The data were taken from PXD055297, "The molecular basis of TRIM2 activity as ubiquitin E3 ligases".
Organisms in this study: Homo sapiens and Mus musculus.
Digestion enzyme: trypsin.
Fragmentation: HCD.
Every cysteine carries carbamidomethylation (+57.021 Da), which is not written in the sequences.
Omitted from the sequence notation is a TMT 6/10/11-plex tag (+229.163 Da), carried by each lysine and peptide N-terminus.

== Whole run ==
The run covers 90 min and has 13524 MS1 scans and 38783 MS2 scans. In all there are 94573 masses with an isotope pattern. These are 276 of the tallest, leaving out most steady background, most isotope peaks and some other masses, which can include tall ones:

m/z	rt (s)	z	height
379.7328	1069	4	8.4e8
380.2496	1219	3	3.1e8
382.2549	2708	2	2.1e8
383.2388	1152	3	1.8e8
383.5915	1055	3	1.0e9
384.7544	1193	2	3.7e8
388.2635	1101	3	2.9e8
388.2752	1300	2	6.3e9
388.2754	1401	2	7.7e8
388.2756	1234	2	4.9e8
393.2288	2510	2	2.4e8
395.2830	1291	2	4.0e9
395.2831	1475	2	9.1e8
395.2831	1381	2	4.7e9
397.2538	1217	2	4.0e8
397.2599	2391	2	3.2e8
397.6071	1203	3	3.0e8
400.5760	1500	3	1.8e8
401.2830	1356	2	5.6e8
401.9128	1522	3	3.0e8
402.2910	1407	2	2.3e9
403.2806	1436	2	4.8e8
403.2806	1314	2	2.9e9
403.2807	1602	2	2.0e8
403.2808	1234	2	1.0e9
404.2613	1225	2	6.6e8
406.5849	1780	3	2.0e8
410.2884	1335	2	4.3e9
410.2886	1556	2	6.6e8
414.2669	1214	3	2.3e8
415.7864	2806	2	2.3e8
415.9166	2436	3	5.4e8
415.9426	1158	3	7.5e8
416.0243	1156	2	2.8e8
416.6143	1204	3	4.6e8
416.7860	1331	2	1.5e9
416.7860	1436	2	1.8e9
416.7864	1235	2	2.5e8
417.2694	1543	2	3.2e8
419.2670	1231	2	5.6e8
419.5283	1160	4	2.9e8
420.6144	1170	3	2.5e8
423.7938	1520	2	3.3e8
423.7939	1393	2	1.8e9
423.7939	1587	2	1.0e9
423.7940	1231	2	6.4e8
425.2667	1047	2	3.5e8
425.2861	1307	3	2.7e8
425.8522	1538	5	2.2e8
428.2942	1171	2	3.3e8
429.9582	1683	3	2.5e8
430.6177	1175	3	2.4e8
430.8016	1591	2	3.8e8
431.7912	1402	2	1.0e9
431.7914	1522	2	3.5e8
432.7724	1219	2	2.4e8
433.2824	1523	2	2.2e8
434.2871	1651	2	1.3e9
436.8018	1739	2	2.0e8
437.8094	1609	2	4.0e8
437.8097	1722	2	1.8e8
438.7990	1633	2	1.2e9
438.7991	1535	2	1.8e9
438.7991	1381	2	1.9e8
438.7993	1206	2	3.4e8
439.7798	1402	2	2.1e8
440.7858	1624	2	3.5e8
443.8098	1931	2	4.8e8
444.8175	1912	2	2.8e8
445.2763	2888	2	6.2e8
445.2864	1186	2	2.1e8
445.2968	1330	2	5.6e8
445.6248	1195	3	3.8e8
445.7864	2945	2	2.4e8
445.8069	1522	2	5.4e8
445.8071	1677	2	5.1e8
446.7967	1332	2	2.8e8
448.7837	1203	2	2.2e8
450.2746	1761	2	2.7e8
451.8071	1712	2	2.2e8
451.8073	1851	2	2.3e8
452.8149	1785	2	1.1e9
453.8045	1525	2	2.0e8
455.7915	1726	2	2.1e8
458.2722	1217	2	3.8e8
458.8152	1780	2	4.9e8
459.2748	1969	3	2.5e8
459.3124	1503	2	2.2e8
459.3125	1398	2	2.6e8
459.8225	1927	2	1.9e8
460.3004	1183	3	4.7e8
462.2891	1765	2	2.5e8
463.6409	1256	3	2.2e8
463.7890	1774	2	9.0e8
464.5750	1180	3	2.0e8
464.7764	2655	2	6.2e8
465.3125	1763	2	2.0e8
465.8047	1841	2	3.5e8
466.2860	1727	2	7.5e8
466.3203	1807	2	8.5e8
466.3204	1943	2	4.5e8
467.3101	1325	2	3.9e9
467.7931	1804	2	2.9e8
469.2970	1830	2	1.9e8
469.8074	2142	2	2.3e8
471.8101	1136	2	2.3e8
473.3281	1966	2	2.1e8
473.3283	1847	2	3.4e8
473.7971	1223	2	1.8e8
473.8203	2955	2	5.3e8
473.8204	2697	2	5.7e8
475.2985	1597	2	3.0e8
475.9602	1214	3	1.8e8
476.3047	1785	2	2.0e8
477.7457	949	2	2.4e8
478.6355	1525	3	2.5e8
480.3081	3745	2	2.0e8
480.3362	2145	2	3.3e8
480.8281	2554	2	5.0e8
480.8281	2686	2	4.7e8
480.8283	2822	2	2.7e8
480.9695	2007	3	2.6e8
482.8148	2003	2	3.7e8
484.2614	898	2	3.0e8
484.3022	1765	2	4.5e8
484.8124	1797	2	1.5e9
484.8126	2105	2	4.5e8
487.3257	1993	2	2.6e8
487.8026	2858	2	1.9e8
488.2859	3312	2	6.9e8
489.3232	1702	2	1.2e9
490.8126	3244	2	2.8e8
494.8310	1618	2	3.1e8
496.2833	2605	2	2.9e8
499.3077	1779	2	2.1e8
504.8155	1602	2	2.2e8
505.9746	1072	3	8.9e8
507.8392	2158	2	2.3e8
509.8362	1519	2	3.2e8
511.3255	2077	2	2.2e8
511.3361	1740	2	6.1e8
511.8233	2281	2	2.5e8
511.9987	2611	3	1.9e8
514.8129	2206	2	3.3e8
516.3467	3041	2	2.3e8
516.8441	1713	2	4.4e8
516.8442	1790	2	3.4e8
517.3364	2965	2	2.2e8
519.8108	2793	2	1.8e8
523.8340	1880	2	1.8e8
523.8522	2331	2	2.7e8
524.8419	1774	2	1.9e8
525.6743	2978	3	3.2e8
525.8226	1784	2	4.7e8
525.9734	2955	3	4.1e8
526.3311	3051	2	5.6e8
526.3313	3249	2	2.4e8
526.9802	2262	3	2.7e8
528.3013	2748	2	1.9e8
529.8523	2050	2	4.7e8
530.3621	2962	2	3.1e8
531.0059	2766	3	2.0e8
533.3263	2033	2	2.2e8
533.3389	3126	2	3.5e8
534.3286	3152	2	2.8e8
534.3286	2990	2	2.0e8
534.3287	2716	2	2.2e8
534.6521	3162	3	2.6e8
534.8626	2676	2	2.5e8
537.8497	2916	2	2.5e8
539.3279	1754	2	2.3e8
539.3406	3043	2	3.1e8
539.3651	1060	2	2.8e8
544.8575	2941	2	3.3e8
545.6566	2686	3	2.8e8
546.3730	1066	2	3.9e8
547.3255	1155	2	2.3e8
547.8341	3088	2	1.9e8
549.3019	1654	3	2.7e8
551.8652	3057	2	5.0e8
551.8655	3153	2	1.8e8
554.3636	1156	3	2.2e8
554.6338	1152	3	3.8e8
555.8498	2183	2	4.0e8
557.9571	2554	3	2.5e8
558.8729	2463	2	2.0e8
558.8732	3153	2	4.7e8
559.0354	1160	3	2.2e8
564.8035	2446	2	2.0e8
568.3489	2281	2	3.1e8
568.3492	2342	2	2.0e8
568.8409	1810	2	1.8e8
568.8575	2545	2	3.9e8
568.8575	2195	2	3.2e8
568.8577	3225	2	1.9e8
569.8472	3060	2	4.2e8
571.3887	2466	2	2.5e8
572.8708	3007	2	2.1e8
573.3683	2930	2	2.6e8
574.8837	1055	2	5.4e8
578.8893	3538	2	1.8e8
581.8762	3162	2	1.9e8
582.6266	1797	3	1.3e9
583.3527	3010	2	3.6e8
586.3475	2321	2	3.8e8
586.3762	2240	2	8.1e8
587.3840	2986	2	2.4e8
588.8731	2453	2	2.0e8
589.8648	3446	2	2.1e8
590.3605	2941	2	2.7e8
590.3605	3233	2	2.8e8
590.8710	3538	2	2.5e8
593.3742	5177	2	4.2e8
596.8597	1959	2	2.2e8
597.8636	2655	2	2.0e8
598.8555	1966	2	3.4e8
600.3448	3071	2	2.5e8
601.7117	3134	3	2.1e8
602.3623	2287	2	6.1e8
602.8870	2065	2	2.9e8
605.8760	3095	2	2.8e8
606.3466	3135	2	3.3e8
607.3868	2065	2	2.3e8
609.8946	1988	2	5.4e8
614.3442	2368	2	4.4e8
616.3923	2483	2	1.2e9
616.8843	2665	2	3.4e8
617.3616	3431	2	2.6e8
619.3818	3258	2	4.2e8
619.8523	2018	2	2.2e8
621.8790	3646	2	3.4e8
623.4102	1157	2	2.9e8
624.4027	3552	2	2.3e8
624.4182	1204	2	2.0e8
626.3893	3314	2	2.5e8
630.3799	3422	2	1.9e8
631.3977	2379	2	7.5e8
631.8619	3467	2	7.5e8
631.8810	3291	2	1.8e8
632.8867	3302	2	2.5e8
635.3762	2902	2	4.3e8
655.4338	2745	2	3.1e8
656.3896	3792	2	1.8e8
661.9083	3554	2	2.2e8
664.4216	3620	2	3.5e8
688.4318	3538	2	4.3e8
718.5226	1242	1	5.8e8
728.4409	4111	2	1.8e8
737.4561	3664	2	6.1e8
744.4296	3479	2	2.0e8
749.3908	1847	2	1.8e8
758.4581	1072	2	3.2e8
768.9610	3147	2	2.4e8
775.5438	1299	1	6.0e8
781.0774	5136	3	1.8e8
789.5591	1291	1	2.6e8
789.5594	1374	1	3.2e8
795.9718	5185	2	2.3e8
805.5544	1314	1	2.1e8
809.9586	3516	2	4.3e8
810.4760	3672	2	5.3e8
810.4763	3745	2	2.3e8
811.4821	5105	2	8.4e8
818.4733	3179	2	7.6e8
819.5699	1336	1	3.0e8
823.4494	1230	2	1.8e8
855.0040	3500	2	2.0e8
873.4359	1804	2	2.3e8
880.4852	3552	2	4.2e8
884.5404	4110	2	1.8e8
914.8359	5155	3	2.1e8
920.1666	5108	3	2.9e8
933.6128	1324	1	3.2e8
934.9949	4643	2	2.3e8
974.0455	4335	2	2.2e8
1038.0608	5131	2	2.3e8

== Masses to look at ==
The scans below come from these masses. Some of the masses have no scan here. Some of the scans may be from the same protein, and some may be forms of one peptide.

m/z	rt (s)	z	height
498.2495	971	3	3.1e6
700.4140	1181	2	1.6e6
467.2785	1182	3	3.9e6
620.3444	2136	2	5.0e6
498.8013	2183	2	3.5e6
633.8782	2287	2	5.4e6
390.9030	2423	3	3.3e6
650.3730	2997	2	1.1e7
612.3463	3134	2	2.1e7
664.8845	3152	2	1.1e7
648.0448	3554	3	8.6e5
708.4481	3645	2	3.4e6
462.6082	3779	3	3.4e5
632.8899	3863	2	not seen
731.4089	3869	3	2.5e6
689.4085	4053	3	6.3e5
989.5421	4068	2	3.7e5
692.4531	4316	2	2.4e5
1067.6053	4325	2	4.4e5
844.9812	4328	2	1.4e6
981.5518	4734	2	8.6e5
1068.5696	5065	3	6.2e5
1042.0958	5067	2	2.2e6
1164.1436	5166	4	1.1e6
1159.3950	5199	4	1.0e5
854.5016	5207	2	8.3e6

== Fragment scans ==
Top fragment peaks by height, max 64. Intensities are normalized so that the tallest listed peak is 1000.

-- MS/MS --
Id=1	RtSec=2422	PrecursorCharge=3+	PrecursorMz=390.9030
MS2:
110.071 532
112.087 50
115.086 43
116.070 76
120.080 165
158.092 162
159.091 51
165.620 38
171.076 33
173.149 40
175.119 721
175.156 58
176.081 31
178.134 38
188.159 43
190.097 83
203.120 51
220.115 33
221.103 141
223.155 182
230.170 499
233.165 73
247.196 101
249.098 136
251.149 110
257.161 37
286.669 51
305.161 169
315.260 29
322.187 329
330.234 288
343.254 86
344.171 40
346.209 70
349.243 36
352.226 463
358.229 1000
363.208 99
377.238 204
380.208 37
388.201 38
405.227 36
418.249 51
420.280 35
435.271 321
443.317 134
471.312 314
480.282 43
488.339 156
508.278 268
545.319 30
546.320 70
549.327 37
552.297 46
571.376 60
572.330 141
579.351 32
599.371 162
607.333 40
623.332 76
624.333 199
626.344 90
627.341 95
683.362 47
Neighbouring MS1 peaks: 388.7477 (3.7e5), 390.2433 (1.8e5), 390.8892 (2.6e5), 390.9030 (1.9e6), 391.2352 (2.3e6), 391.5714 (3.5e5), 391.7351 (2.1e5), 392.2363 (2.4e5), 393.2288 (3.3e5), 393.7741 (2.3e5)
Peptide candidates:
* QLQHIFR	0.99
From: Kinesin-like protein KIF11 (Kif11, Q6P9P6)
Ions assigned: 175.119 is y(1); 322.187 is y(2); 435.271 is y(3); 572.330 is y(4); 286.669 is y(4)(2+); 358.229 is b(1); 471.312 is b(2); 599.371 is b(3); 158.092 is y(1)-NH3; 305.161 is y(2)-NH3; 418.249 is y(3)-NH3; 683.362 is y(5)-NH3; 330.234 is a(1); 443.317 is a(2); 571.376 is a(3); 223.155 is internal-HI-CO; 251.149 is internal-HI; 110.071 is Imm-H; 112.087 is Imm-R-NH3; 120.080 is Imm-F; 230.170 is intact tag

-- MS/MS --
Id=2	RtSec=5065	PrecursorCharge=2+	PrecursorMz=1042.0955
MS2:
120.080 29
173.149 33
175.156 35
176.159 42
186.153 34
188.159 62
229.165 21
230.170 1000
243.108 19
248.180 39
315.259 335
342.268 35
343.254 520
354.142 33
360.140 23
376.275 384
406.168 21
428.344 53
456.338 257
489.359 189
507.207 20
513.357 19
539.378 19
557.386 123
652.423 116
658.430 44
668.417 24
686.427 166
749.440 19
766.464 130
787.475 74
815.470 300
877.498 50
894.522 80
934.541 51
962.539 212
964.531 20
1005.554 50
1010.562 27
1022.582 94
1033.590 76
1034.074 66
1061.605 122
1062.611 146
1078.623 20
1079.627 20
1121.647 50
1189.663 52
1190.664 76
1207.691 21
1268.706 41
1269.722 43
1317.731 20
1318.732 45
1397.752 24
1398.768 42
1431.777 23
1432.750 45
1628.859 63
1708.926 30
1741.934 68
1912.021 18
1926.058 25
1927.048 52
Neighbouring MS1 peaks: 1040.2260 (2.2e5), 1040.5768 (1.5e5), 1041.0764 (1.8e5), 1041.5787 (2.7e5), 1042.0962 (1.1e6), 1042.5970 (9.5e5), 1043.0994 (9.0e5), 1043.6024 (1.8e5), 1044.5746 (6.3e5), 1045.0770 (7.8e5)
Peptide candidates:
* IITEEFVQQNYLK	0.99
From: Necdin (Ndn, P25233)
Ions assigned: 376.275 is y(1); 489.359 is y(2); 652.423 is y(3); 766.464 is y(4); 894.522 is y(5); 1022.582 is y(6); 1121.647 is y(7); 1397.752 is y(9); 343.254 is b(1); 456.338 is b(2); 557.386 is b(3); 686.427 is b(4); 815.470 is b(5); 962.539 is b(6); 1061.605 is b(7); 1189.663 is b(8); 1317.731 is b(9); 1431.777 is b(10); 749.440 is y(4)-NH3; 877.498 is y(5)-NH3; 1005.554 is y(6)-NH3; 539.378 is b(3)-H2O; 668.417 is b(4)-H2O; 315.259 is a(1); 428.344 is a(2); 658.430 is a(4); 787.475 is a(5); 934.541 is a(6); 1033.590 is p-NH3(2+); 243.108 is internal-QN; 360.140 is internal-TEE; 507.207 is internal-TEEF; 120.080 is Imm-F; 230.170 is intact tag; 1062.611 is b(7) iso1; 1190.664 is b(8) iso1

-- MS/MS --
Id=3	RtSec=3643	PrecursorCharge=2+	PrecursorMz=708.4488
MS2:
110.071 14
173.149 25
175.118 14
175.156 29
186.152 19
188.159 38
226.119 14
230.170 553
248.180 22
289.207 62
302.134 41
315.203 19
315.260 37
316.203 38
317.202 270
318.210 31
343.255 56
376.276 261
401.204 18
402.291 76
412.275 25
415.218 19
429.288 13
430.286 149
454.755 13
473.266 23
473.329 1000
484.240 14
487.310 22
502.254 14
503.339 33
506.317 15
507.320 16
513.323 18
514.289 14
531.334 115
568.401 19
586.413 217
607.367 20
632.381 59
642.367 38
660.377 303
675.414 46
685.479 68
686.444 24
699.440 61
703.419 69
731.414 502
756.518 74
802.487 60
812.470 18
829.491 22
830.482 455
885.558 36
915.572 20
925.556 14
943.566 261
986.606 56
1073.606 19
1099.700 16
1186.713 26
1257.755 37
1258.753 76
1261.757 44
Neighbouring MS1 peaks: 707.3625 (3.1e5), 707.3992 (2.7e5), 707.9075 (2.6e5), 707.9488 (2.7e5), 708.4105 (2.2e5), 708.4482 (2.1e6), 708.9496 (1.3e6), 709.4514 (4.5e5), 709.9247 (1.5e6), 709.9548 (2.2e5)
Peptide candidates:
* SLTEAVLPK	0.99
From: Protein NipSnap homolog 1 (Nipsnap1, O55125)
Ions assigned: 376.276 is y(1); 473.329 is y(2); 586.413 is y(3); 685.479 is y(4); 756.518 is y(5); 885.558 is y(6); 986.606 is y(7); 1099.700 is y(8); 317.202 is b(1); 430.286 is b(2); 531.334 is b(3); 660.377 is b(4); 731.414 is b(5); 830.482 is b(6); 943.566 is b(7); 568.401 is y(3)-H2O; 412.275 is b(2)-H2O; 513.323 is b(3)-H2O; 642.367 is b(4)-H2O; 812.470 is b(6)-H2O; 925.556 is b(7)-H2O; 289.207 is a(1); 402.291 is a(2); 503.339 is a(3); 632.381 is a(4); 703.419 is a(5); 802.487 is a(6); 915.572 is a(7); 699.440 is p-H2O(2+); 302.134 is internal-TEA; 401.204 is internal-TEAV; 415.218 is internal-LTEA; 230.170 is intact tag

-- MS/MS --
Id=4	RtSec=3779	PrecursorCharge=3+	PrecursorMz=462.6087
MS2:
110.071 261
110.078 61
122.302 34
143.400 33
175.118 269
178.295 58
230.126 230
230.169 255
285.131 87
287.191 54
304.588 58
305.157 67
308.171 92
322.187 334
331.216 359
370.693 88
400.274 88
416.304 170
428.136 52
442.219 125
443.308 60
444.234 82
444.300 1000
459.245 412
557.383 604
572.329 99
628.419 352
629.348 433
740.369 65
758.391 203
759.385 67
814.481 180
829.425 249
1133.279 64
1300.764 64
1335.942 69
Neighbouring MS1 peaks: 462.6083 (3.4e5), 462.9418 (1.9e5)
Peptide candidates:
* TILAEGLHFR	0.99
From: Prohibitin-2 (Phb2, O35129)
Ions assigned: 175.118 is y(1); 322.187 is y(2); 459.245 is y(3); 230.126 is y(3)(2+); 572.329 is y(4); 629.348 is y(5); 758.391 is y(6); 829.425 is y(7); 331.216 is b(1); 444.300 is b(2); 557.383 is b(3); 628.419 is b(4); 814.481 is b(6); 305.157 is y(2)-NH3; 442.219 is y(3)-NH3; 370.693 is y(6)-H2O(2+); 416.304 is a(2); 285.131 is internal-HF; 308.171 is internal-GLH; 110.071 is Imm-H; 230.169 is intact tag

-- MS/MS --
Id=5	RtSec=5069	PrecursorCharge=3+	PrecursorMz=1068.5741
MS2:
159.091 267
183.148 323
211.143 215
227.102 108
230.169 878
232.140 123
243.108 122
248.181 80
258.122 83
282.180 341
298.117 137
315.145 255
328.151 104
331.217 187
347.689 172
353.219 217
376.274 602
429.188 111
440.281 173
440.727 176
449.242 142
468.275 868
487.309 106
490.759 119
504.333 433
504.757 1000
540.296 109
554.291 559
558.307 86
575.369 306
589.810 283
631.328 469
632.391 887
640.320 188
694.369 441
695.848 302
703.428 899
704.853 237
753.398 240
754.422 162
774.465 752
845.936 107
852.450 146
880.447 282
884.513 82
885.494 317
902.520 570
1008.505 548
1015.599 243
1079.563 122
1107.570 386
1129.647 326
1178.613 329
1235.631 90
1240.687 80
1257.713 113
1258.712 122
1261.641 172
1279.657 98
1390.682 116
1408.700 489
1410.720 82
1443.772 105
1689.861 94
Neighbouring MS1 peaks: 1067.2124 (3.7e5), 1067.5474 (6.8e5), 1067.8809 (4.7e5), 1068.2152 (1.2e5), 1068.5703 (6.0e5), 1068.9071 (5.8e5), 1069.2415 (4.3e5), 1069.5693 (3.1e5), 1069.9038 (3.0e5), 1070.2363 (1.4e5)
Peptide candidates:
* THPEWQVATEPIAAWQNIQAAGAQK	0.99
From: Deoxyguanosine kinase 3 (Dguok, Q91XI5)
Ions assigned: 376.274 is y(1); 504.333 is y(2); 575.369 is y(3); 632.391 is y(4); 703.428 is y(5); 774.465 is y(6); 902.520 is y(7); 1015.599 is y(8); 1129.647 is y(9); 1257.713 is y(10); 331.217 is b(1); 468.275 is b(2); 694.369 is b(4); 347.689 is b(4)(2+); 880.447 is b(5); 440.727 is b(5)(2+); 1008.505 is b(6); 504.757 is b(6)(2+); 1107.570 is b(7); 554.291 is b(7)(2+); 1178.613 is b(8); 589.810 is b(8)(2+); 1279.657 is b(9); 1408.700 is b(10); 704.853 is b(10)(2+); 1689.861 is b(13); 487.309 is y(2)-NH3; 885.494 is y(7)-NH3; 1240.687 is y(10)-NH3; 1261.641 is b(9)-H2O; 631.328 is b(9)-H2O(2+); 1390.682 is b(10)-H2O; 695.848 is b(10)-H2O(2+); 440.281 is a(2); 852.450 is a(5); 183.148 is internal-PI-CO; 211.143 is internal-PI; 227.102 is internal-PE; 243.108 is internal-QN; 258.122 is internal-AW; 282.180 is internal-PIA; 315.145 is internal-WQ; 328.151 is internal-TEP; 353.219 is internal-PIAA; 429.188 is internal-WQN; 159.091 is Imm-W; 230.169 is intact tag; 1258.712 is y(10) iso1

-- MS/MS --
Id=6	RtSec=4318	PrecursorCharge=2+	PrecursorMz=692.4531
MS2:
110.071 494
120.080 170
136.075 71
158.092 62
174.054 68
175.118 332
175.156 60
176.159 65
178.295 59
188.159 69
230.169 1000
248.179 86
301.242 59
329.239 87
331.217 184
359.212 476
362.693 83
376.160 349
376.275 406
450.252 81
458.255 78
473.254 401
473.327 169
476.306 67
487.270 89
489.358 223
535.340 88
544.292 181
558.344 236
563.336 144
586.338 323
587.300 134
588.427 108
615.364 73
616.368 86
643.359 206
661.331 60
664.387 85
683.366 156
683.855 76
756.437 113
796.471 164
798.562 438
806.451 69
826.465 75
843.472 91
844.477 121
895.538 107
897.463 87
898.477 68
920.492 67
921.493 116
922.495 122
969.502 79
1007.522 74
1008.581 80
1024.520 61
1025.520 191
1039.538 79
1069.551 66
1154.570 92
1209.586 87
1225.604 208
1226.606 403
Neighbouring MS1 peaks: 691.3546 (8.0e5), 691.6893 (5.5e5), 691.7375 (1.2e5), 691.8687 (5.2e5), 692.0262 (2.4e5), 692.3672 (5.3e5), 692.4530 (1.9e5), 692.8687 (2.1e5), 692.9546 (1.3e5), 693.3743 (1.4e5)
Peptide candidates:
* ENLPLVLK	0.98
From: ATP-binding cassette sub-family C member 5 (Abcc5, Q9R1X5)
Ions assigned: 376.275 is y(1); 489.358 is y(2); 588.427 is y(3); 798.562 is y(5); 359.212 is b(1); 473.254 is b(2); 586.338 is b(3); 796.471 is b(5); 895.538 is b(6); 331.217 is a(1); 558.344 is a(3); 230.169 is intact tag

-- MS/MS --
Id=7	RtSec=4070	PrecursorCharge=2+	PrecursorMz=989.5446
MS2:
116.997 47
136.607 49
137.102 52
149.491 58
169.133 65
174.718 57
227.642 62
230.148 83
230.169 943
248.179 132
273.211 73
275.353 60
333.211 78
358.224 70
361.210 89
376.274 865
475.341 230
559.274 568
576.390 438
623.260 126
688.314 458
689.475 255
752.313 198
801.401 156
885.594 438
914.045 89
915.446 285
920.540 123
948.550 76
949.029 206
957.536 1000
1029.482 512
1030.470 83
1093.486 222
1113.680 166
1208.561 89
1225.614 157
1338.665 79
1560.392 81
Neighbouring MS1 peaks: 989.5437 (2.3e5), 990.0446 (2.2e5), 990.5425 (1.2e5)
Peptide candidates:
* MM(ox)DEINNPVLTVK	0.80
* M(ox)MDEINNPVLTVK	0.15
From: Cytochrome c oxidase subunit 2 (Mtco2, P00405)
Ions assigned under the best match: 376.274 is y(1); 475.341 is y(2); 576.390 is y(3); 689.475 is y(4); 885.594 is y(6); 1113.680 is y(8); 361.210 is b(1); 752.313 is b(4); 1093.486 is b(7); 559.274 is b(3)-CH4SO; 688.314 is b(4)-CH4SO; 801.401 is b(5)-CH4SO; 915.446 is b(6)-CH4SO; 1029.482 is b(7)-CH4SO; 333.211 is a(1); 957.536 is p-CH4SO(2+); 230.169 is intact tag

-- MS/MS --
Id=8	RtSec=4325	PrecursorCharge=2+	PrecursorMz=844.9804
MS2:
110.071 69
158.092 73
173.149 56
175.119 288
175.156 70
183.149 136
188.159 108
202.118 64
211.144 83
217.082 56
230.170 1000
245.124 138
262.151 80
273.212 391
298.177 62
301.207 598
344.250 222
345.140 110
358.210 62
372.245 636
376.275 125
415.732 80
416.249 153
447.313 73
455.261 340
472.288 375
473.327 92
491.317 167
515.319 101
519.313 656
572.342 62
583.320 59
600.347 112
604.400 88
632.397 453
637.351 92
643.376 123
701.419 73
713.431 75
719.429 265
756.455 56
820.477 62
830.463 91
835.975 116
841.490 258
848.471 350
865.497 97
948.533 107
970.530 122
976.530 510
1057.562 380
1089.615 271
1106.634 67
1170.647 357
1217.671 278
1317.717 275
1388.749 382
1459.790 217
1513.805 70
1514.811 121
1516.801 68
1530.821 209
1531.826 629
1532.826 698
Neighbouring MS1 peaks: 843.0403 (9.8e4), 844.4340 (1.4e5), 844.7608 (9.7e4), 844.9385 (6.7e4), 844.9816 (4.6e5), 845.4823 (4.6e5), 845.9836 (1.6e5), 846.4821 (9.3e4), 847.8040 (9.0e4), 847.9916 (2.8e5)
Peptide candidates:
* AAFLSEQLQPLSR	0.99
From: Integrin alpha-3 (Itga3, Q62470)
Ions assigned: 175.119 is y(1); 262.151 is y(2); 472.288 is y(4); 600.347 is y(5); 713.431 is y(6); 841.490 is y(7); 970.530 is y(8); 1057.562 is y(9); 1170.647 is y(10); 1317.717 is y(11); 1388.749 is y(12); 301.207 is b(1); 372.245 is b(2); 519.313 is b(3); 632.397 is b(4); 719.429 is b(5); 848.471 is b(6); 976.530 is b(7); 1089.615 is b(8); 1217.671 is b(9); 158.092 is y(1)-NH3; 245.124 is y(2)-NH3; 358.210 is y(3)-NH3; 455.261 is y(4)-NH3; 583.320 is y(5)-NH3; 701.419 is b(5)-H2O; 830.463 is b(6)-H2O; 273.212 is a(1); 344.250 is a(2); 491.317 is a(3); 604.400 is a(4); 820.477 is a(6); 948.533 is a(7); 835.975 is p-H2O(2+); 183.149 is internal-PL-CO; 211.144 is internal-PL; 217.082 is internal-SE; 298.177 is internal-PLS; 345.140 is internal-SEQ; 230.170 is intact tag

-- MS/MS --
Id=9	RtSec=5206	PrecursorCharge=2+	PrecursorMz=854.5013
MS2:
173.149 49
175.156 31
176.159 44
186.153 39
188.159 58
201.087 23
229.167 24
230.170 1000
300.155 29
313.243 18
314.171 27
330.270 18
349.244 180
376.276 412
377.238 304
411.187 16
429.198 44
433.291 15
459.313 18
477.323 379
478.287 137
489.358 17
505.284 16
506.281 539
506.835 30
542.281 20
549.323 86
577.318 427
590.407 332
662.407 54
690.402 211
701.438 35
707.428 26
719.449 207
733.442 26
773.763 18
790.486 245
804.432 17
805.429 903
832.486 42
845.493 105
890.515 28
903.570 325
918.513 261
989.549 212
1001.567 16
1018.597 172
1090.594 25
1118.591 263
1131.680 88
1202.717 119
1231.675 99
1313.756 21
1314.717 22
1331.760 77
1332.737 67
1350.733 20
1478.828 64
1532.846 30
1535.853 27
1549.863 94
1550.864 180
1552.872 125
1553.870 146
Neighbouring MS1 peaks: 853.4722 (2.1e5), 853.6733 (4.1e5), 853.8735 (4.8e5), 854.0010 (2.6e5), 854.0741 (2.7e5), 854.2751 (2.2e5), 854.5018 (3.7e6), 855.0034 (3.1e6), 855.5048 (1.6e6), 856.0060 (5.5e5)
Peptide candidates:
* FEALDLAELTK	0.99
From: FUN14 domain-containing protein 2 (Fundc2, Q9D6K8)
Ions assigned: 376.276 is y(1); 477.323 is y(2); 590.407 is y(3); 719.449 is y(4); 790.486 is y(5); 903.570 is y(6); 1018.597 is y(7); 1131.680 is y(8); 1202.717 is y(9); 1331.760 is y(10); 377.238 is b(1); 506.281 is b(2); 577.318 is b(3); 690.402 is b(4); 805.429 is b(5); 918.513 is b(6); 989.549 is b(7); 1118.591 is b(8); 1231.675 is b(9); 459.313 is y(2)-H2O; 701.438 is y(4)-H2O; 1001.567 is y(7)-NH3; 1313.756 is y(10)-H2O; 1314.717 is b(10)-H2O; 349.244 is a(1); 478.287 is a(2); 549.323 is a(3); 662.407 is a(4); 890.515 is a(6); 1090.594 is a(8); 845.493 is p-H2O(2+); 201.087 is internal-EA; 300.155 is internal-ALD; 314.171 is internal-EAL; 429.198 is internal-EALD; 230.170 is intact tag

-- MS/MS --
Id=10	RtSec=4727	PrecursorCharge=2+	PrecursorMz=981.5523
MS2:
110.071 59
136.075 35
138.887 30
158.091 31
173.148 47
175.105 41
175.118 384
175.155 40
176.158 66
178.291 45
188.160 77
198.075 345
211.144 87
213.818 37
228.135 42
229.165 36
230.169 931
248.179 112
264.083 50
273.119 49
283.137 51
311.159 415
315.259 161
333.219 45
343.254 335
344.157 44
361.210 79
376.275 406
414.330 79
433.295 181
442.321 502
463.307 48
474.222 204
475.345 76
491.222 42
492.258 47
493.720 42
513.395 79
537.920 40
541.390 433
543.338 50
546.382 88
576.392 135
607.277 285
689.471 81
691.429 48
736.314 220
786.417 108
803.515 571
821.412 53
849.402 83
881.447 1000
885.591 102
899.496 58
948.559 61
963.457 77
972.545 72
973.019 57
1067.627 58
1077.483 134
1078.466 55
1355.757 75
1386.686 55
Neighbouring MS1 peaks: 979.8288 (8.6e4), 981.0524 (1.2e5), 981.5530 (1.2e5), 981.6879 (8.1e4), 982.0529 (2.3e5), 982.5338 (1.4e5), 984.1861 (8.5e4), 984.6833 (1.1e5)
Peptide candidates:
* MMDEINNPVLTVK	0.90
From: Cytochrome c oxidase subunit 2 (Mtco2, P00405)
Ions assigned: 376.275 is y(1); 475.345 is y(2); 576.392 is y(3); 689.471 is y(4); 885.591 is y(6); 361.210 is b(1); 492.258 is b(2); 607.277 is b(3); 736.314 is b(4); 849.402 is b(5); 963.457 is b(6); 1077.483 is b(7); 1386.686 is b(10); 333.219 is a(1); 821.412 is a(5); 972.545 is p-H2O(2+); 973.019 is p-NH3(2+); 230.169 is intact tag

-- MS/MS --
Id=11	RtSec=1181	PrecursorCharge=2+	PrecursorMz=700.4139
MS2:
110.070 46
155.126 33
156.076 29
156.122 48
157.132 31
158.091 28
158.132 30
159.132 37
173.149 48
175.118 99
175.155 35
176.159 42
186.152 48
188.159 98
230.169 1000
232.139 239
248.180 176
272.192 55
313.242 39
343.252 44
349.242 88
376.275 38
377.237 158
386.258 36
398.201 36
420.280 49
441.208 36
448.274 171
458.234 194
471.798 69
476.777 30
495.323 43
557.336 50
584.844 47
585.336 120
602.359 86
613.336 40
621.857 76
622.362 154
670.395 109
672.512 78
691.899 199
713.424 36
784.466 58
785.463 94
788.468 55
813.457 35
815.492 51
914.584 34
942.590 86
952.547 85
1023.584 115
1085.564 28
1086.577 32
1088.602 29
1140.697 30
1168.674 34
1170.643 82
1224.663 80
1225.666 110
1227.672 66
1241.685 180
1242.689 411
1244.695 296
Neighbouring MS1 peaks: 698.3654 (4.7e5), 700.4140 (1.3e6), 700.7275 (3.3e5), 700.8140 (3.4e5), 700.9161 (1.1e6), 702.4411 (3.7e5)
Peptide candidates:
* FAHKPEGR	0.99
From: Phosphatidylinositol-3,5-bisphosphate 3-phosphatase MTMR2 (Mtmr2, Q9Z2D1)
Ions assigned: 175.118 is y(1); 232.139 is y(2); 458.234 is y(4); 815.492 is y(5); 952.547 is y(6); 476.777 is y(6)(2+); 1023.584 is y(7); 377.237 is b(1); 448.274 is b(2); 585.336 is b(3); 942.590 is b(4); 471.798 is b(4)(2+); 1168.674 is b(6); 584.844 is b(6)(2+); 158.091 is y(1)-NH3; 441.208 is y(4)-NH3; 349.242 is a(1); 420.280 is a(2); 557.336 is a(3); 691.899 is p-NH3(2+); 110.070 is Imm-H; 230.169 is intact tag

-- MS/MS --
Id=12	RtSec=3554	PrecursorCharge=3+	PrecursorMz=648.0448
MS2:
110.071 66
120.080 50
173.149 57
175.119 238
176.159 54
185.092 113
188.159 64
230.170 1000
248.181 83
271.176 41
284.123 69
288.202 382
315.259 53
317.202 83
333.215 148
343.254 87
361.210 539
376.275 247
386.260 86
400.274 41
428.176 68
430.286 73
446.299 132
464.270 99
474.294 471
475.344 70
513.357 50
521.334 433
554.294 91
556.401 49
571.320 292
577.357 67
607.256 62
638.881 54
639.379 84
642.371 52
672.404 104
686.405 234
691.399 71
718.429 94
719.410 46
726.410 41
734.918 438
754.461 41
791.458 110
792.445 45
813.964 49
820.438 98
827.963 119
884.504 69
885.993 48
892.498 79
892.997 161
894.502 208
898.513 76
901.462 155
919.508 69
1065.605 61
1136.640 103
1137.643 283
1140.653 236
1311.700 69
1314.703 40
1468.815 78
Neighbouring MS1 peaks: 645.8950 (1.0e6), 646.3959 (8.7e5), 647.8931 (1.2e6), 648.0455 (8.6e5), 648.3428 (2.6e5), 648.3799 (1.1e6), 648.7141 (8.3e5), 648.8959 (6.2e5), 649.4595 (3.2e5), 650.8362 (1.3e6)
Peptide candidates:
* MIPTNDLKPGELR	0.99
From: Cytochrome c oxidase subunit 2 (Mtco2, P00405)
Ions assigned: 175.119 is y(1); 288.202 is y(2); 571.320 is y(5); 521.334 is y(7)(2+); 734.918 is y(11)(2+); 791.458 is y(12)(2+); 361.210 is b(1); 474.294 is b(2); 901.462 is b(6); 686.405 is b(8)(2+); 827.963 is b(11)(2+); 884.504 is b(12)(2+); 271.176 is y(2)-NH3; 554.294 is y(5)-NH3; 333.215 is a(1); 446.299 is a(2); 642.371 is p-NH3(3+); 284.123 is internal-PGE; 428.176 is internal-PTND; 898.513 is internal-PTNDLK; 230.170 is intact tag

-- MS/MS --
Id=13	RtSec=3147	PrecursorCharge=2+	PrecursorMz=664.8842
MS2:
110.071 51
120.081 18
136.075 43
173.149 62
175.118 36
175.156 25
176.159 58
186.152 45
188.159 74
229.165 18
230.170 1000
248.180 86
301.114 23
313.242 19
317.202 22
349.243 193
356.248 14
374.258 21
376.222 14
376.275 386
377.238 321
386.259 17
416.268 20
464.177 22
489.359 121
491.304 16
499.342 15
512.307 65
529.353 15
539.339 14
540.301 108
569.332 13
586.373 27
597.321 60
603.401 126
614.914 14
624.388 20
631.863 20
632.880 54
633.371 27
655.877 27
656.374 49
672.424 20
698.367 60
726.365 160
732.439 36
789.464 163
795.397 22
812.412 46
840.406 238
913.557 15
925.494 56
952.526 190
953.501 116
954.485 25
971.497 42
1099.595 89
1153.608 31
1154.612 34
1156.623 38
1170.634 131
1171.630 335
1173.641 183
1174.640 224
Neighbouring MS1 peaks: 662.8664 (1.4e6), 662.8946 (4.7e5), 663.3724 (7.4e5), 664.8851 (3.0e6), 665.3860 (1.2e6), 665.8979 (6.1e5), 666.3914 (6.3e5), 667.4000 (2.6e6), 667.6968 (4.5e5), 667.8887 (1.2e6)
Peptide candidates:
* FYGENLK	0.60
* FYGNELK	0.15
Ions assigned under the best match: 376.275 is y(1); 489.359 is y(2); 603.401 is y(3); 732.439 is y(4); 789.464 is y(5); 952.526 is y(6); 377.238 is b(1); 540.301 is b(2); 597.321 is b(3); 726.365 is b(4); 840.406 is b(5); 586.373 is y(3)-NH3; 349.243 is a(1); 512.307 is a(2); 569.332 is a(3); 698.367 is a(4); 812.412 is a(5); 655.877 is p-H2O(2+); 656.374 is p-NH3(2+); 301.114 is internal-GEN; 464.177 is internal-YGEN; 120.081 is Imm-F; 136.075 is Imm-Y; 230.170 is intact tag

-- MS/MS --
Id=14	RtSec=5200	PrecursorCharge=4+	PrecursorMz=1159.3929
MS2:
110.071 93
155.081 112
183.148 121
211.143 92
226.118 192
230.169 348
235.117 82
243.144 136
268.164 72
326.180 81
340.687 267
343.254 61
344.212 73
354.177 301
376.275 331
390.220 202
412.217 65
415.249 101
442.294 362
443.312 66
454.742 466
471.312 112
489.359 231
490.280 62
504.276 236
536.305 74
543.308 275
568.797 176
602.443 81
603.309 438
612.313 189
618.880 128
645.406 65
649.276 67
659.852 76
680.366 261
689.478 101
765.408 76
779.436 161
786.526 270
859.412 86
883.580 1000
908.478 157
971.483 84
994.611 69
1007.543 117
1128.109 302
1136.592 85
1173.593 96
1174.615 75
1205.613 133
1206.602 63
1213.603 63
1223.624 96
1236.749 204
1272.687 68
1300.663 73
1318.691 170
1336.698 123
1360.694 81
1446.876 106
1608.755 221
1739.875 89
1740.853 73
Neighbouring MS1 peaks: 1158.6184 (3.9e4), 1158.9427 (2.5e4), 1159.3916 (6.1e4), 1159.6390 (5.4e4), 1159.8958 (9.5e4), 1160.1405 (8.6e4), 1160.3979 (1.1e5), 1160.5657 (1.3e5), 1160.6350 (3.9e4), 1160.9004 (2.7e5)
Peptide candidates:
* NAQHVEVESIPLPDMPHAPSNILIQDIPLPGAQPPSILK	0.90
From: WW domain-binding protein 11 (Wbp11, Q923D5)
Ions assigned: 376.275 is y(1); 489.359 is y(2); 602.443 is y(3); 689.478 is y(4); 786.526 is y(5); 883.580 is y(6); 442.294 is y(6)(2+); 1236.749 is y(10); 618.880 is y(10)(2+); 1446.876 is y(12); 344.212 is b(1); 415.249 is b(2); 543.308 is b(3); 680.366 is b(4); 340.687 is b(4)(2+); 779.436 is b(5); 390.220 is b(5)(2+); 908.478 is b(6); 454.742 is b(6)(2+); 1007.543 is b(7); 504.276 is b(7)(2+); 1136.592 is b(8); 568.797 is b(8)(2+); 1223.624 is b(9); 612.313 is b(9)(2+); 1336.698 is b(10); 994.611 is y(7)-NH3; 1205.613 is b(9)-H2O; 1206.602 is b(9)-NH3; 603.309 is b(9)-H2O(2+); 1318.691 is b(10)-H2O; 659.852 is b(10)-H2O(2+); 765.408 is b(12)-NH3(2+); 155.081 is internal-PG; 183.148 is internal-IP-CO; 211.143 is internal-IP; 226.118 is internal-QP; 235.117 is internal-PH; 268.164 is internal-LPG; 354.177 is internal-PGAQ; 412.217 is internal-PSNI; 649.276 is internal-PDMPHA; 110.071 is Imm-H; 230.169 is intact tag

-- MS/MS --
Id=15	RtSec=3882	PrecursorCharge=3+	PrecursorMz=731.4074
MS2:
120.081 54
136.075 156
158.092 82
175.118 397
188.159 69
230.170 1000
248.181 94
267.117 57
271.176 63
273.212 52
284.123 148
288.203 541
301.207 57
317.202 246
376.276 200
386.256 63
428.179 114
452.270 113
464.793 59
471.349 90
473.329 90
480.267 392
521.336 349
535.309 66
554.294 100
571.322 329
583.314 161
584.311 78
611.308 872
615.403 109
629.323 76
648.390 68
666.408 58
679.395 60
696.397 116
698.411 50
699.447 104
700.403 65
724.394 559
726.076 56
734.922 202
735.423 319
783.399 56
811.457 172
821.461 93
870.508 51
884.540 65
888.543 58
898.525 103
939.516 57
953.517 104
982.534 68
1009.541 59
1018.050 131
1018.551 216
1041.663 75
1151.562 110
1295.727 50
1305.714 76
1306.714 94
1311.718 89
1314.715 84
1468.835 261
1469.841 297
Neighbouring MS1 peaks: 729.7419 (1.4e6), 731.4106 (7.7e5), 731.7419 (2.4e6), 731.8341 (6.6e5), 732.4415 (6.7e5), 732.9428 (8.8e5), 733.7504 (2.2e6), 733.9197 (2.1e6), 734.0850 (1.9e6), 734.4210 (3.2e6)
Compared with scan 12, this peptide measures about 250.09 Da heavier. Recurring here: scan 12's y(1), y(2), y(5), y(7)(2+) and y(11)(2+). Shifted by that mass, divided by the ion's charge: that scan's b(1) to 611.308 (b(3) here), b(2) to 724.394 (b(4) here), b(6) to 1151.562 (b(8) here), b(8)(2+) to 811.457 (b(10)(2+) here).
Peptide candidates:
* SYMIPTNDLKPGELR	0.99
From: Cytochrome c oxidase subunit 2 (Mtco2, P00405)
Ions assigned: 175.118 is y(1); 288.203 is y(2); 571.322 is y(5); 464.793 is y(6)(2+); 1041.663 is y(7); 521.336 is y(7)(2+); 1468.835 is y(11); 734.922 is y(11)(2+); 317.202 is b(1); 480.267 is b(2); 611.308 is b(3); 724.394 is b(4); 1151.562 is b(8); 811.457 is b(10)(2+); 158.092 is y(1)-NH3; 271.176 is y(2)-NH3; 554.294 is y(5)-NH3; 452.270 is a(2); 583.314 is a(3); 696.397 is a(4); 284.123 is internal-PGE; 428.179 is internal-PTND; 471.349 is internal-LK; 898.525 is internal-PTNDLK; 136.075 is Imm-Y; 230.170 is intact tag; 735.423 is y(11)(2+) iso1; 1469.841 is y(11) iso1

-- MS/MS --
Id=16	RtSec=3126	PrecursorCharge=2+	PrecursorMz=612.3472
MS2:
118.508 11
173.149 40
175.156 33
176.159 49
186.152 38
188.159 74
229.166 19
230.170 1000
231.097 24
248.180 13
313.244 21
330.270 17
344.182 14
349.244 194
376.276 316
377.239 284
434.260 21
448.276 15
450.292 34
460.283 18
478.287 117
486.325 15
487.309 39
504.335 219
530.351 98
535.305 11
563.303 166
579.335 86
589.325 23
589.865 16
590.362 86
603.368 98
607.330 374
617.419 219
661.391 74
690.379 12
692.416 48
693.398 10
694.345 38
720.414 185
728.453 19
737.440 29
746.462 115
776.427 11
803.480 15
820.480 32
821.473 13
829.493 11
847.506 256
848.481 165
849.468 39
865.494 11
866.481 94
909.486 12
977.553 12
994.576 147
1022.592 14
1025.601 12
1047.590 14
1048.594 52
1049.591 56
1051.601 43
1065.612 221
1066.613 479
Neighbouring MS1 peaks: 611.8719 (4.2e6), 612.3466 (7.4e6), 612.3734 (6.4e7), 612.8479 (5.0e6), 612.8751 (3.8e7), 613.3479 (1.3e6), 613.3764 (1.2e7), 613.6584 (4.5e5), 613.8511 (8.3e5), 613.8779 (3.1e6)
Peptide candidates:
* FADMPGK	0.95
From: WW domain-binding protein 11 (Wbp11, Q923D5)
Ions assigned: 376.276 is y(1); 530.351 is y(3); 661.391 is y(4); 377.239 is b(1); 448.276 is b(2); 563.303 is b(3); 694.345 is b(4); 349.244 is a(1); 535.305 is a(3); 230.170 is intact tag

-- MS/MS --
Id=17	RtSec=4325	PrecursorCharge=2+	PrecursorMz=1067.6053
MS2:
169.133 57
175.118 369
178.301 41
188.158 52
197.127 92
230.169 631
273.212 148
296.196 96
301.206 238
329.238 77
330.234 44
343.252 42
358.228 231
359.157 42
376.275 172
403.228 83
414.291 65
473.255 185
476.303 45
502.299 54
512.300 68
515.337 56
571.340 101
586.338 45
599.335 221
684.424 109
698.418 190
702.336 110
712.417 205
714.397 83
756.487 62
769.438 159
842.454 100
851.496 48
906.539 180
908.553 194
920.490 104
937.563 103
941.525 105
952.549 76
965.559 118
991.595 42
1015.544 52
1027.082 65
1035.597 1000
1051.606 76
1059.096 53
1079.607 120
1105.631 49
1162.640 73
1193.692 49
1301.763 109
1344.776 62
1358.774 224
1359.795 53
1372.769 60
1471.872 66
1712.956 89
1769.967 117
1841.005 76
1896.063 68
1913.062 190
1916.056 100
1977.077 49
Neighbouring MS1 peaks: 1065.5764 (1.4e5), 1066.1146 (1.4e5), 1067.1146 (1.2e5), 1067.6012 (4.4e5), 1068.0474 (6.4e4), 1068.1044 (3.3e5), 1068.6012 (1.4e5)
Peptide candidates:
* QDLQQVLQTSSSTLK	0.90
From: Glypican-5 (Gpc5, Q8CAL5)
Ions assigned: 376.275 is y(1); 851.496 is y(6); 952.549 is y(7); 1193.692 is y(9); 358.228 is b(1); 473.255 is b(2); 586.338 is b(3); 714.397 is b(4); 842.454 is b(5); 941.525 is b(6); 330.234 is a(1); 1059.096 is p-NH3(2+); 230.169 is intact tag

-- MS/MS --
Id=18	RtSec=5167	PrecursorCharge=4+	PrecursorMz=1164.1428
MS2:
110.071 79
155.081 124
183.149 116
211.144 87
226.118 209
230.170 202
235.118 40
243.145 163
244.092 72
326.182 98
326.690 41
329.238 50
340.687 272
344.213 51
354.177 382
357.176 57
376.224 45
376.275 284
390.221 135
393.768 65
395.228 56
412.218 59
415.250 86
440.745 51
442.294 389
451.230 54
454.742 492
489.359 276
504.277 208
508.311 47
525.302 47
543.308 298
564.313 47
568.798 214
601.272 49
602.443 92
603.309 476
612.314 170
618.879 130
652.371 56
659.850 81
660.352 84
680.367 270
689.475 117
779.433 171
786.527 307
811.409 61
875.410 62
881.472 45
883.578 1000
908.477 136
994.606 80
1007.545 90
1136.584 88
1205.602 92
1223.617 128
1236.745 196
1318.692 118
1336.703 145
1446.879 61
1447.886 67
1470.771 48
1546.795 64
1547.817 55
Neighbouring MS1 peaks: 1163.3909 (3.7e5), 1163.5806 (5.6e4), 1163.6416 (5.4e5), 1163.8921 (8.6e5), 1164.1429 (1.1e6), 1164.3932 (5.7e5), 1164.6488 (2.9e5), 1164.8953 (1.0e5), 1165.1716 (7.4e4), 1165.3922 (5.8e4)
Peptide candidates:
* NAQHVEVESIPLPDM(ox)PHAPSNILIQDIPLPGAQPPSILK selected as M+3	0.70
From: WW domain-binding protein 11 (Wbp11, Q923D5), if the peptide is right
Ions assigned: 376.275 is y(1); 489.359 is y(2); 602.443 is y(3); 689.475 is y(4); 786.527 is y(5); 393.768 is y(5)(2+); 883.578 is y(6); 442.294 is y(6)(2+); 1236.745 is y(10); 618.879 is y(10)(2+); 1446.879 is y(12); 344.213 is b(1); 415.250 is b(2); 543.308 is b(3); 680.367 is b(4); 340.687 is b(4)(2+); 779.433 is b(5); 390.221 is b(5)(2+); 908.477 is b(6); 454.742 is b(6)(2+); 1007.545 is b(7); 504.277 is b(7)(2+); 1136.584 is b(8); 568.798 is b(8)(2+); 1223.617 is b(9); 612.314 is b(9)(2+); 1336.703 is b(10); 994.606 is y(7)-NH3; 525.302 is b(3)-H2O; 1205.602 is b(9)-H2O; 603.309 is b(9)-H2O(2+); 1318.692 is b(10)-H2O; 659.850 is b(10)-H2O(2+); 652.371 is a(4); 155.081 is internal-PG; 183.149 is internal-IP-CO; 211.144 is internal-IP; 226.118 is internal-QP; 235.118 is internal-PH; 244.092 is internal-QD; 354.177 is internal-PGAQ; 357.176 is internal-IQD; 395.228 is internal-PPSI; 412.218 is internal-PSNI; 451.230 is internal-PGAQP; 508.311 is internal-PPSIL; 564.313 is internal-PLPGAQ; 110.071 is Imm-H; 230.170 is intact tag; 660.352 is b(10)-H2O(2+) iso1; 1447.886 is y(12) iso1

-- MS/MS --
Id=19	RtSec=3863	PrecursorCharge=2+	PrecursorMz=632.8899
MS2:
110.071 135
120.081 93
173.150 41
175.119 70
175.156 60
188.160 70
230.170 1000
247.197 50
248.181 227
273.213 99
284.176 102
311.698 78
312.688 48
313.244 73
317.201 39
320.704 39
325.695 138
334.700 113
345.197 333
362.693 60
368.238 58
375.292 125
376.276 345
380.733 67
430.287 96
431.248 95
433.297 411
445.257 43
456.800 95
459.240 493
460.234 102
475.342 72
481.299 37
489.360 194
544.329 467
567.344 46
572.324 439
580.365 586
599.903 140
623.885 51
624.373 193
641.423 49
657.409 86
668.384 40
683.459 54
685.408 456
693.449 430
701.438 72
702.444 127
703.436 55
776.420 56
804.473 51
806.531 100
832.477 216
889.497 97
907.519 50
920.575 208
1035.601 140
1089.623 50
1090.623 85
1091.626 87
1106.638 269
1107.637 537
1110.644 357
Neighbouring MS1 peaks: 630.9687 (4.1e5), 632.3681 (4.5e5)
Peptide candidates:
* DNILFGK	0.99
From: ATP-binding cassette sub-family C member 5 (Abcc5, Q9R1X5) (or a close relative)
Ions assigned: 376.276 is y(1); 433.297 is y(2); 580.365 is y(3); 693.449 is y(4); 806.531 is y(5); 920.575 is y(6); 345.197 is b(1); 459.240 is b(2); 572.324 is b(3); 685.408 is b(4); 832.477 is b(5); 889.497 is b(6); 668.384 is b(4)-NH3; 317.201 is a(1); 431.248 is a(2); 544.329 is a(3); 657.409 is a(4); 623.885 is p-H2O(2+); 624.373 is p-NH3(2+); 120.081 is Imm-F; 230.170 is intact tag

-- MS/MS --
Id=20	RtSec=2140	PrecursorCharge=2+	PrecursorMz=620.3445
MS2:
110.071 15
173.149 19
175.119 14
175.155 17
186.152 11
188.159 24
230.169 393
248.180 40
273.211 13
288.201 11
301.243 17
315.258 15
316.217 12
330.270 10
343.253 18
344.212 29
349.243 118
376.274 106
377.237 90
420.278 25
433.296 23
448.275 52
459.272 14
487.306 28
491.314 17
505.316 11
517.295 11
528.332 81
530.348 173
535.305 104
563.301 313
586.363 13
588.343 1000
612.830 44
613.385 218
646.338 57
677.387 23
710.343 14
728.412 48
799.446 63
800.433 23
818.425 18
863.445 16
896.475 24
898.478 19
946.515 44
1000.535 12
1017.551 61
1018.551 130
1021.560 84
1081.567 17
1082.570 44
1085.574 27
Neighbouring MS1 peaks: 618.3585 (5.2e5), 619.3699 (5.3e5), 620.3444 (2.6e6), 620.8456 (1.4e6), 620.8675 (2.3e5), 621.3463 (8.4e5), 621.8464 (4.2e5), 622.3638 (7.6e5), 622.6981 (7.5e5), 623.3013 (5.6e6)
Against scan 16, the neutral mass is about 15.99 Da heavier. Recurring here: that scan's b(1), b(2), b(3), y(1) and y(3). Shifted by that mass: that scan's b(4) to 710.343, y(4) to 677.387.
Peptide candidates:
* FADM(ox)PGK	0.99
From: WW domain-binding protein 11 (Wbp11, Q923D5)
Ions assigned: 376.274 is y(1); 433.296 is y(2); 530.348 is y(3); 677.387 is y(4); 863.445 is y(6); 377.237 is b(1); 448.275 is b(2); 563.301 is b(3); 710.343 is b(4); 613.385 is y(4)-CH4SO; 728.412 is y(5)-CH4SO; 799.446 is y(6)-CH4SO; 646.338 is b(4)-CH4SO; 349.243 is a(1); 420.278 is a(2); 535.305 is a(3); 588.343 is p-CH4SO(2+); 230.169 is intact tag

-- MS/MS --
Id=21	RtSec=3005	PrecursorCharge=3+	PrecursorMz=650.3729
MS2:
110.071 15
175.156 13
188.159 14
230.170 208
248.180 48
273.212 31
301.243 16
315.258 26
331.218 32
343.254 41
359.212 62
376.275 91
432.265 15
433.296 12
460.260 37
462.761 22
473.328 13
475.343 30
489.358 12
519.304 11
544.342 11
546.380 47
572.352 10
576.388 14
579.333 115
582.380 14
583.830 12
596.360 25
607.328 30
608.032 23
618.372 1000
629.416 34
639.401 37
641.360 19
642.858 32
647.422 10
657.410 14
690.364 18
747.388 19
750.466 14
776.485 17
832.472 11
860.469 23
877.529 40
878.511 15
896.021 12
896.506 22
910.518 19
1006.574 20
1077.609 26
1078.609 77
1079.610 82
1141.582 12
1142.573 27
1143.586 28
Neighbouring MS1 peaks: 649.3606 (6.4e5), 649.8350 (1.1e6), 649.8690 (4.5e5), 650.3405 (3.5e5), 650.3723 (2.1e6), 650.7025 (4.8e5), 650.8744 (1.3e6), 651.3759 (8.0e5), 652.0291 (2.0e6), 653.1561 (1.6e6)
Peptide candidates: unassigned

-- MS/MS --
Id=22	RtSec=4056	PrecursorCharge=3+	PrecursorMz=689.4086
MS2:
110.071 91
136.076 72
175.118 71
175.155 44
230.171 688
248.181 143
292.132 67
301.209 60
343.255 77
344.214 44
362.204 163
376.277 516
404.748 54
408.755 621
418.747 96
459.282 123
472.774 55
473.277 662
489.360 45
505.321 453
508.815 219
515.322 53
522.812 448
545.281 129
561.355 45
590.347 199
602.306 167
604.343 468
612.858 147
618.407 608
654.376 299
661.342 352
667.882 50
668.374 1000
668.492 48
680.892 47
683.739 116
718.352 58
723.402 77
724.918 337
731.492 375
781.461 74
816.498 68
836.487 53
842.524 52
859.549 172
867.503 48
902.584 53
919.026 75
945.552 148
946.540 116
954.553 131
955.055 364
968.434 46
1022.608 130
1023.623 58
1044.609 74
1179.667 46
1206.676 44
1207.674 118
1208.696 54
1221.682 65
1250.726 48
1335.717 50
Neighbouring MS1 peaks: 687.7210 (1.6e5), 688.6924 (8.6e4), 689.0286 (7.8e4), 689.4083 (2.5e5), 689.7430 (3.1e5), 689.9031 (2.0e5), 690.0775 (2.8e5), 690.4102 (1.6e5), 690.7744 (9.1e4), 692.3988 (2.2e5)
Peptide candidates:
* NKDEVYQILEK	0.99
From: Kinesin-like protein KIF11 (Kif11, Q6P9P6)
Ions assigned: 376.277 is y(1); 505.321 is y(2); 618.407 is y(3); 731.492 is y(4); 859.549 is y(5); 1022.608 is y(6); 1250.726 is y(8); 344.214 is b(1); 816.498 is b(3); 408.755 is b(3)(2+); 945.552 is b(4); 473.277 is b(4)(2+); 1044.609 is b(5); 522.812 is b(5)(2+); 1207.674 is b(6); 604.343 is b(6)(2+); 668.374 is b(7)(2+); 724.918 is b(8)(2+); 781.461 is b(9)(2+); 842.524 is y(5)-NH3; 683.739 is p-NH3(3+); 292.132 is internal-YQ; 136.076 is Imm-Y; 230.171 is intact tag

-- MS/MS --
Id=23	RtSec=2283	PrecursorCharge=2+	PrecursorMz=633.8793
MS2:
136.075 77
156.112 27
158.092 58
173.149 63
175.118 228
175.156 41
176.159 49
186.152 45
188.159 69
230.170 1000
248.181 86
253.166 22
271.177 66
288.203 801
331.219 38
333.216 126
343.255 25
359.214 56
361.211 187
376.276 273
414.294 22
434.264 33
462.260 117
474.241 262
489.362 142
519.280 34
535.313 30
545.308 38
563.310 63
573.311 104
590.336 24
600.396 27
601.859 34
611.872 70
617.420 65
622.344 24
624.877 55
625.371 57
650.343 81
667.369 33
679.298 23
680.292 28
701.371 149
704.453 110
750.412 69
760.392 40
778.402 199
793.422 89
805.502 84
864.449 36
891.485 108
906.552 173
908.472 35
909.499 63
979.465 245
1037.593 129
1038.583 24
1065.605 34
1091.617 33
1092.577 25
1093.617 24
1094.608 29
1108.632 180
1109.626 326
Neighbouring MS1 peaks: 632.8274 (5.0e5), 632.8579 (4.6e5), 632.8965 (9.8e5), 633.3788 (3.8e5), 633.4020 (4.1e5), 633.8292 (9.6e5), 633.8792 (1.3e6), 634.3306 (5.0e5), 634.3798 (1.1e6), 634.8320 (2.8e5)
Peptide candidates:
* MTTSQLK	0.99
From: MBT domain-containing protein 1 (Mbtd1, Q6P5G3)
Ions assigned: 376.276 is y(1); 489.362 is y(2); 617.420 is y(3); 704.453 is y(4); 805.502 is y(5); 906.552 is y(6); 361.211 is b(1); 462.260 is b(2); 563.310 is b(3); 650.343 is b(4); 778.402 is b(5); 891.485 is b(6); 600.396 is y(3)-NH3; 760.392 is b(5)-H2O; 333.216 is a(1); 434.264 is a(2); 535.313 is a(3); 622.344 is a(4); 624.877 is p-H2O(2+); 625.371 is p-NH3(2+); 230.170 is intact tag
Likely interfering peptide: EDVQYDLR, charge 2, m/z 633.83; its peaks: 175.118 is y(1); 288.203 is y(2); 474.241 is b(2); 573.311 is b(3); 701.371 is b(4); 793.422 is y(6); 979.465 is b(6)

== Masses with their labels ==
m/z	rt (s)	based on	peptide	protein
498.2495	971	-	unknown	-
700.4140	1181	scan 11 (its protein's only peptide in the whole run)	FAHKPEGR	Mtmr2 (rests on one peptide)
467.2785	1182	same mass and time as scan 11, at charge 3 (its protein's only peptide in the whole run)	FAHKPEGR	Mtmr2 (rests on one peptide)
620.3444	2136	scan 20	FADM(ox)PGK	Wbp11
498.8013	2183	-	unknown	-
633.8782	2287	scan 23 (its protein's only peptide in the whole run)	MTTSQLK	Mbtd1 (rests on one peptide)
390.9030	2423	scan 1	QLQHIFR	Kif11
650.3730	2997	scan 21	unknown	-
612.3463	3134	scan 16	FADMPGK	Wbp11
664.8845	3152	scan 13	FYGENLK (uncertain)	-
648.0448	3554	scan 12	MIPTNDLKPGELR	Mtco2
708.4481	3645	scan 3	SLTEAVLPK	Nipsnap1
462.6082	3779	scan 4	TILAEGLHFR	Phb2
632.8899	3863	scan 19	DNILFGK	Abcc5 (or a close relative)
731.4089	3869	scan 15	SYMIPTNDLKPGELR	Mtco2
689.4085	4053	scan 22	NKDEVYQILEK	Kif11
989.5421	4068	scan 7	MM(ox)DEINNPVLTVK (site uncertain)	Mtco2
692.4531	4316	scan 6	ENLPLVLK	Abcc5
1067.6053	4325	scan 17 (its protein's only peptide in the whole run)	QDLQQVLQTSSSTLK	Gpc5 (rests on one peptide)
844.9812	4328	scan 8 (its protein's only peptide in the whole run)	AAFLSEQLQPLSR	Itga3 (rests on one peptide)
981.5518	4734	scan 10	MMDEINNPVLTVK	Mtco2
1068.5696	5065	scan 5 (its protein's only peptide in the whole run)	THPEWQVATEPIAAWQNIQAAGAQK	Dguok (rests on one peptide)
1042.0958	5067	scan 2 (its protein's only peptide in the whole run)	IITEEFVQQNYLK	Ndn (rests on one peptide)
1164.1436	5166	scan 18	NAQHVEVESIPLPDM(ox)PHAPSNILIQDIPLPGAQPPSILK selected as M+3 (uncertain)	Wbp11, if the peptide is right
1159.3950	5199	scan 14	NAQHVEVESIPLPDMPHAPSNILIQDIPLPGAQPPSILK	Wbp11
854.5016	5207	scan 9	FEALDLAELTK	Fundc2

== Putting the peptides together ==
- Scans 1 and 22: 2 peptides of Kinesin-like protein KIF11 (Kif11, Q6P9P6). These scans cover residues 205-215 and 652-658 of its 1052 residues.
- Scans 6 and 19: 2 peptides of ATP-binding cassette sub-family C member 5 (Abcc5, Q9R1X5). These scans cover residues 641-647 and 1203-1210 of its 1436 residues. 1 of the peptides could also come from a close relative.
- Scans 7, 10, 12 and 15: 3 peptides of Cytochrome c oxidase subunit 2 (Mtco2, P00405). These scans cover residues 86-98 and 120-134 of its 227 residues.
- Scans 14, 16 and 20: 2 peptides of WW domain-binding protein 11 (Wbp11, Q923D5). These scans cover residues 130-168 and 310-316 of its 641 residues. Scan 18 may belong here too.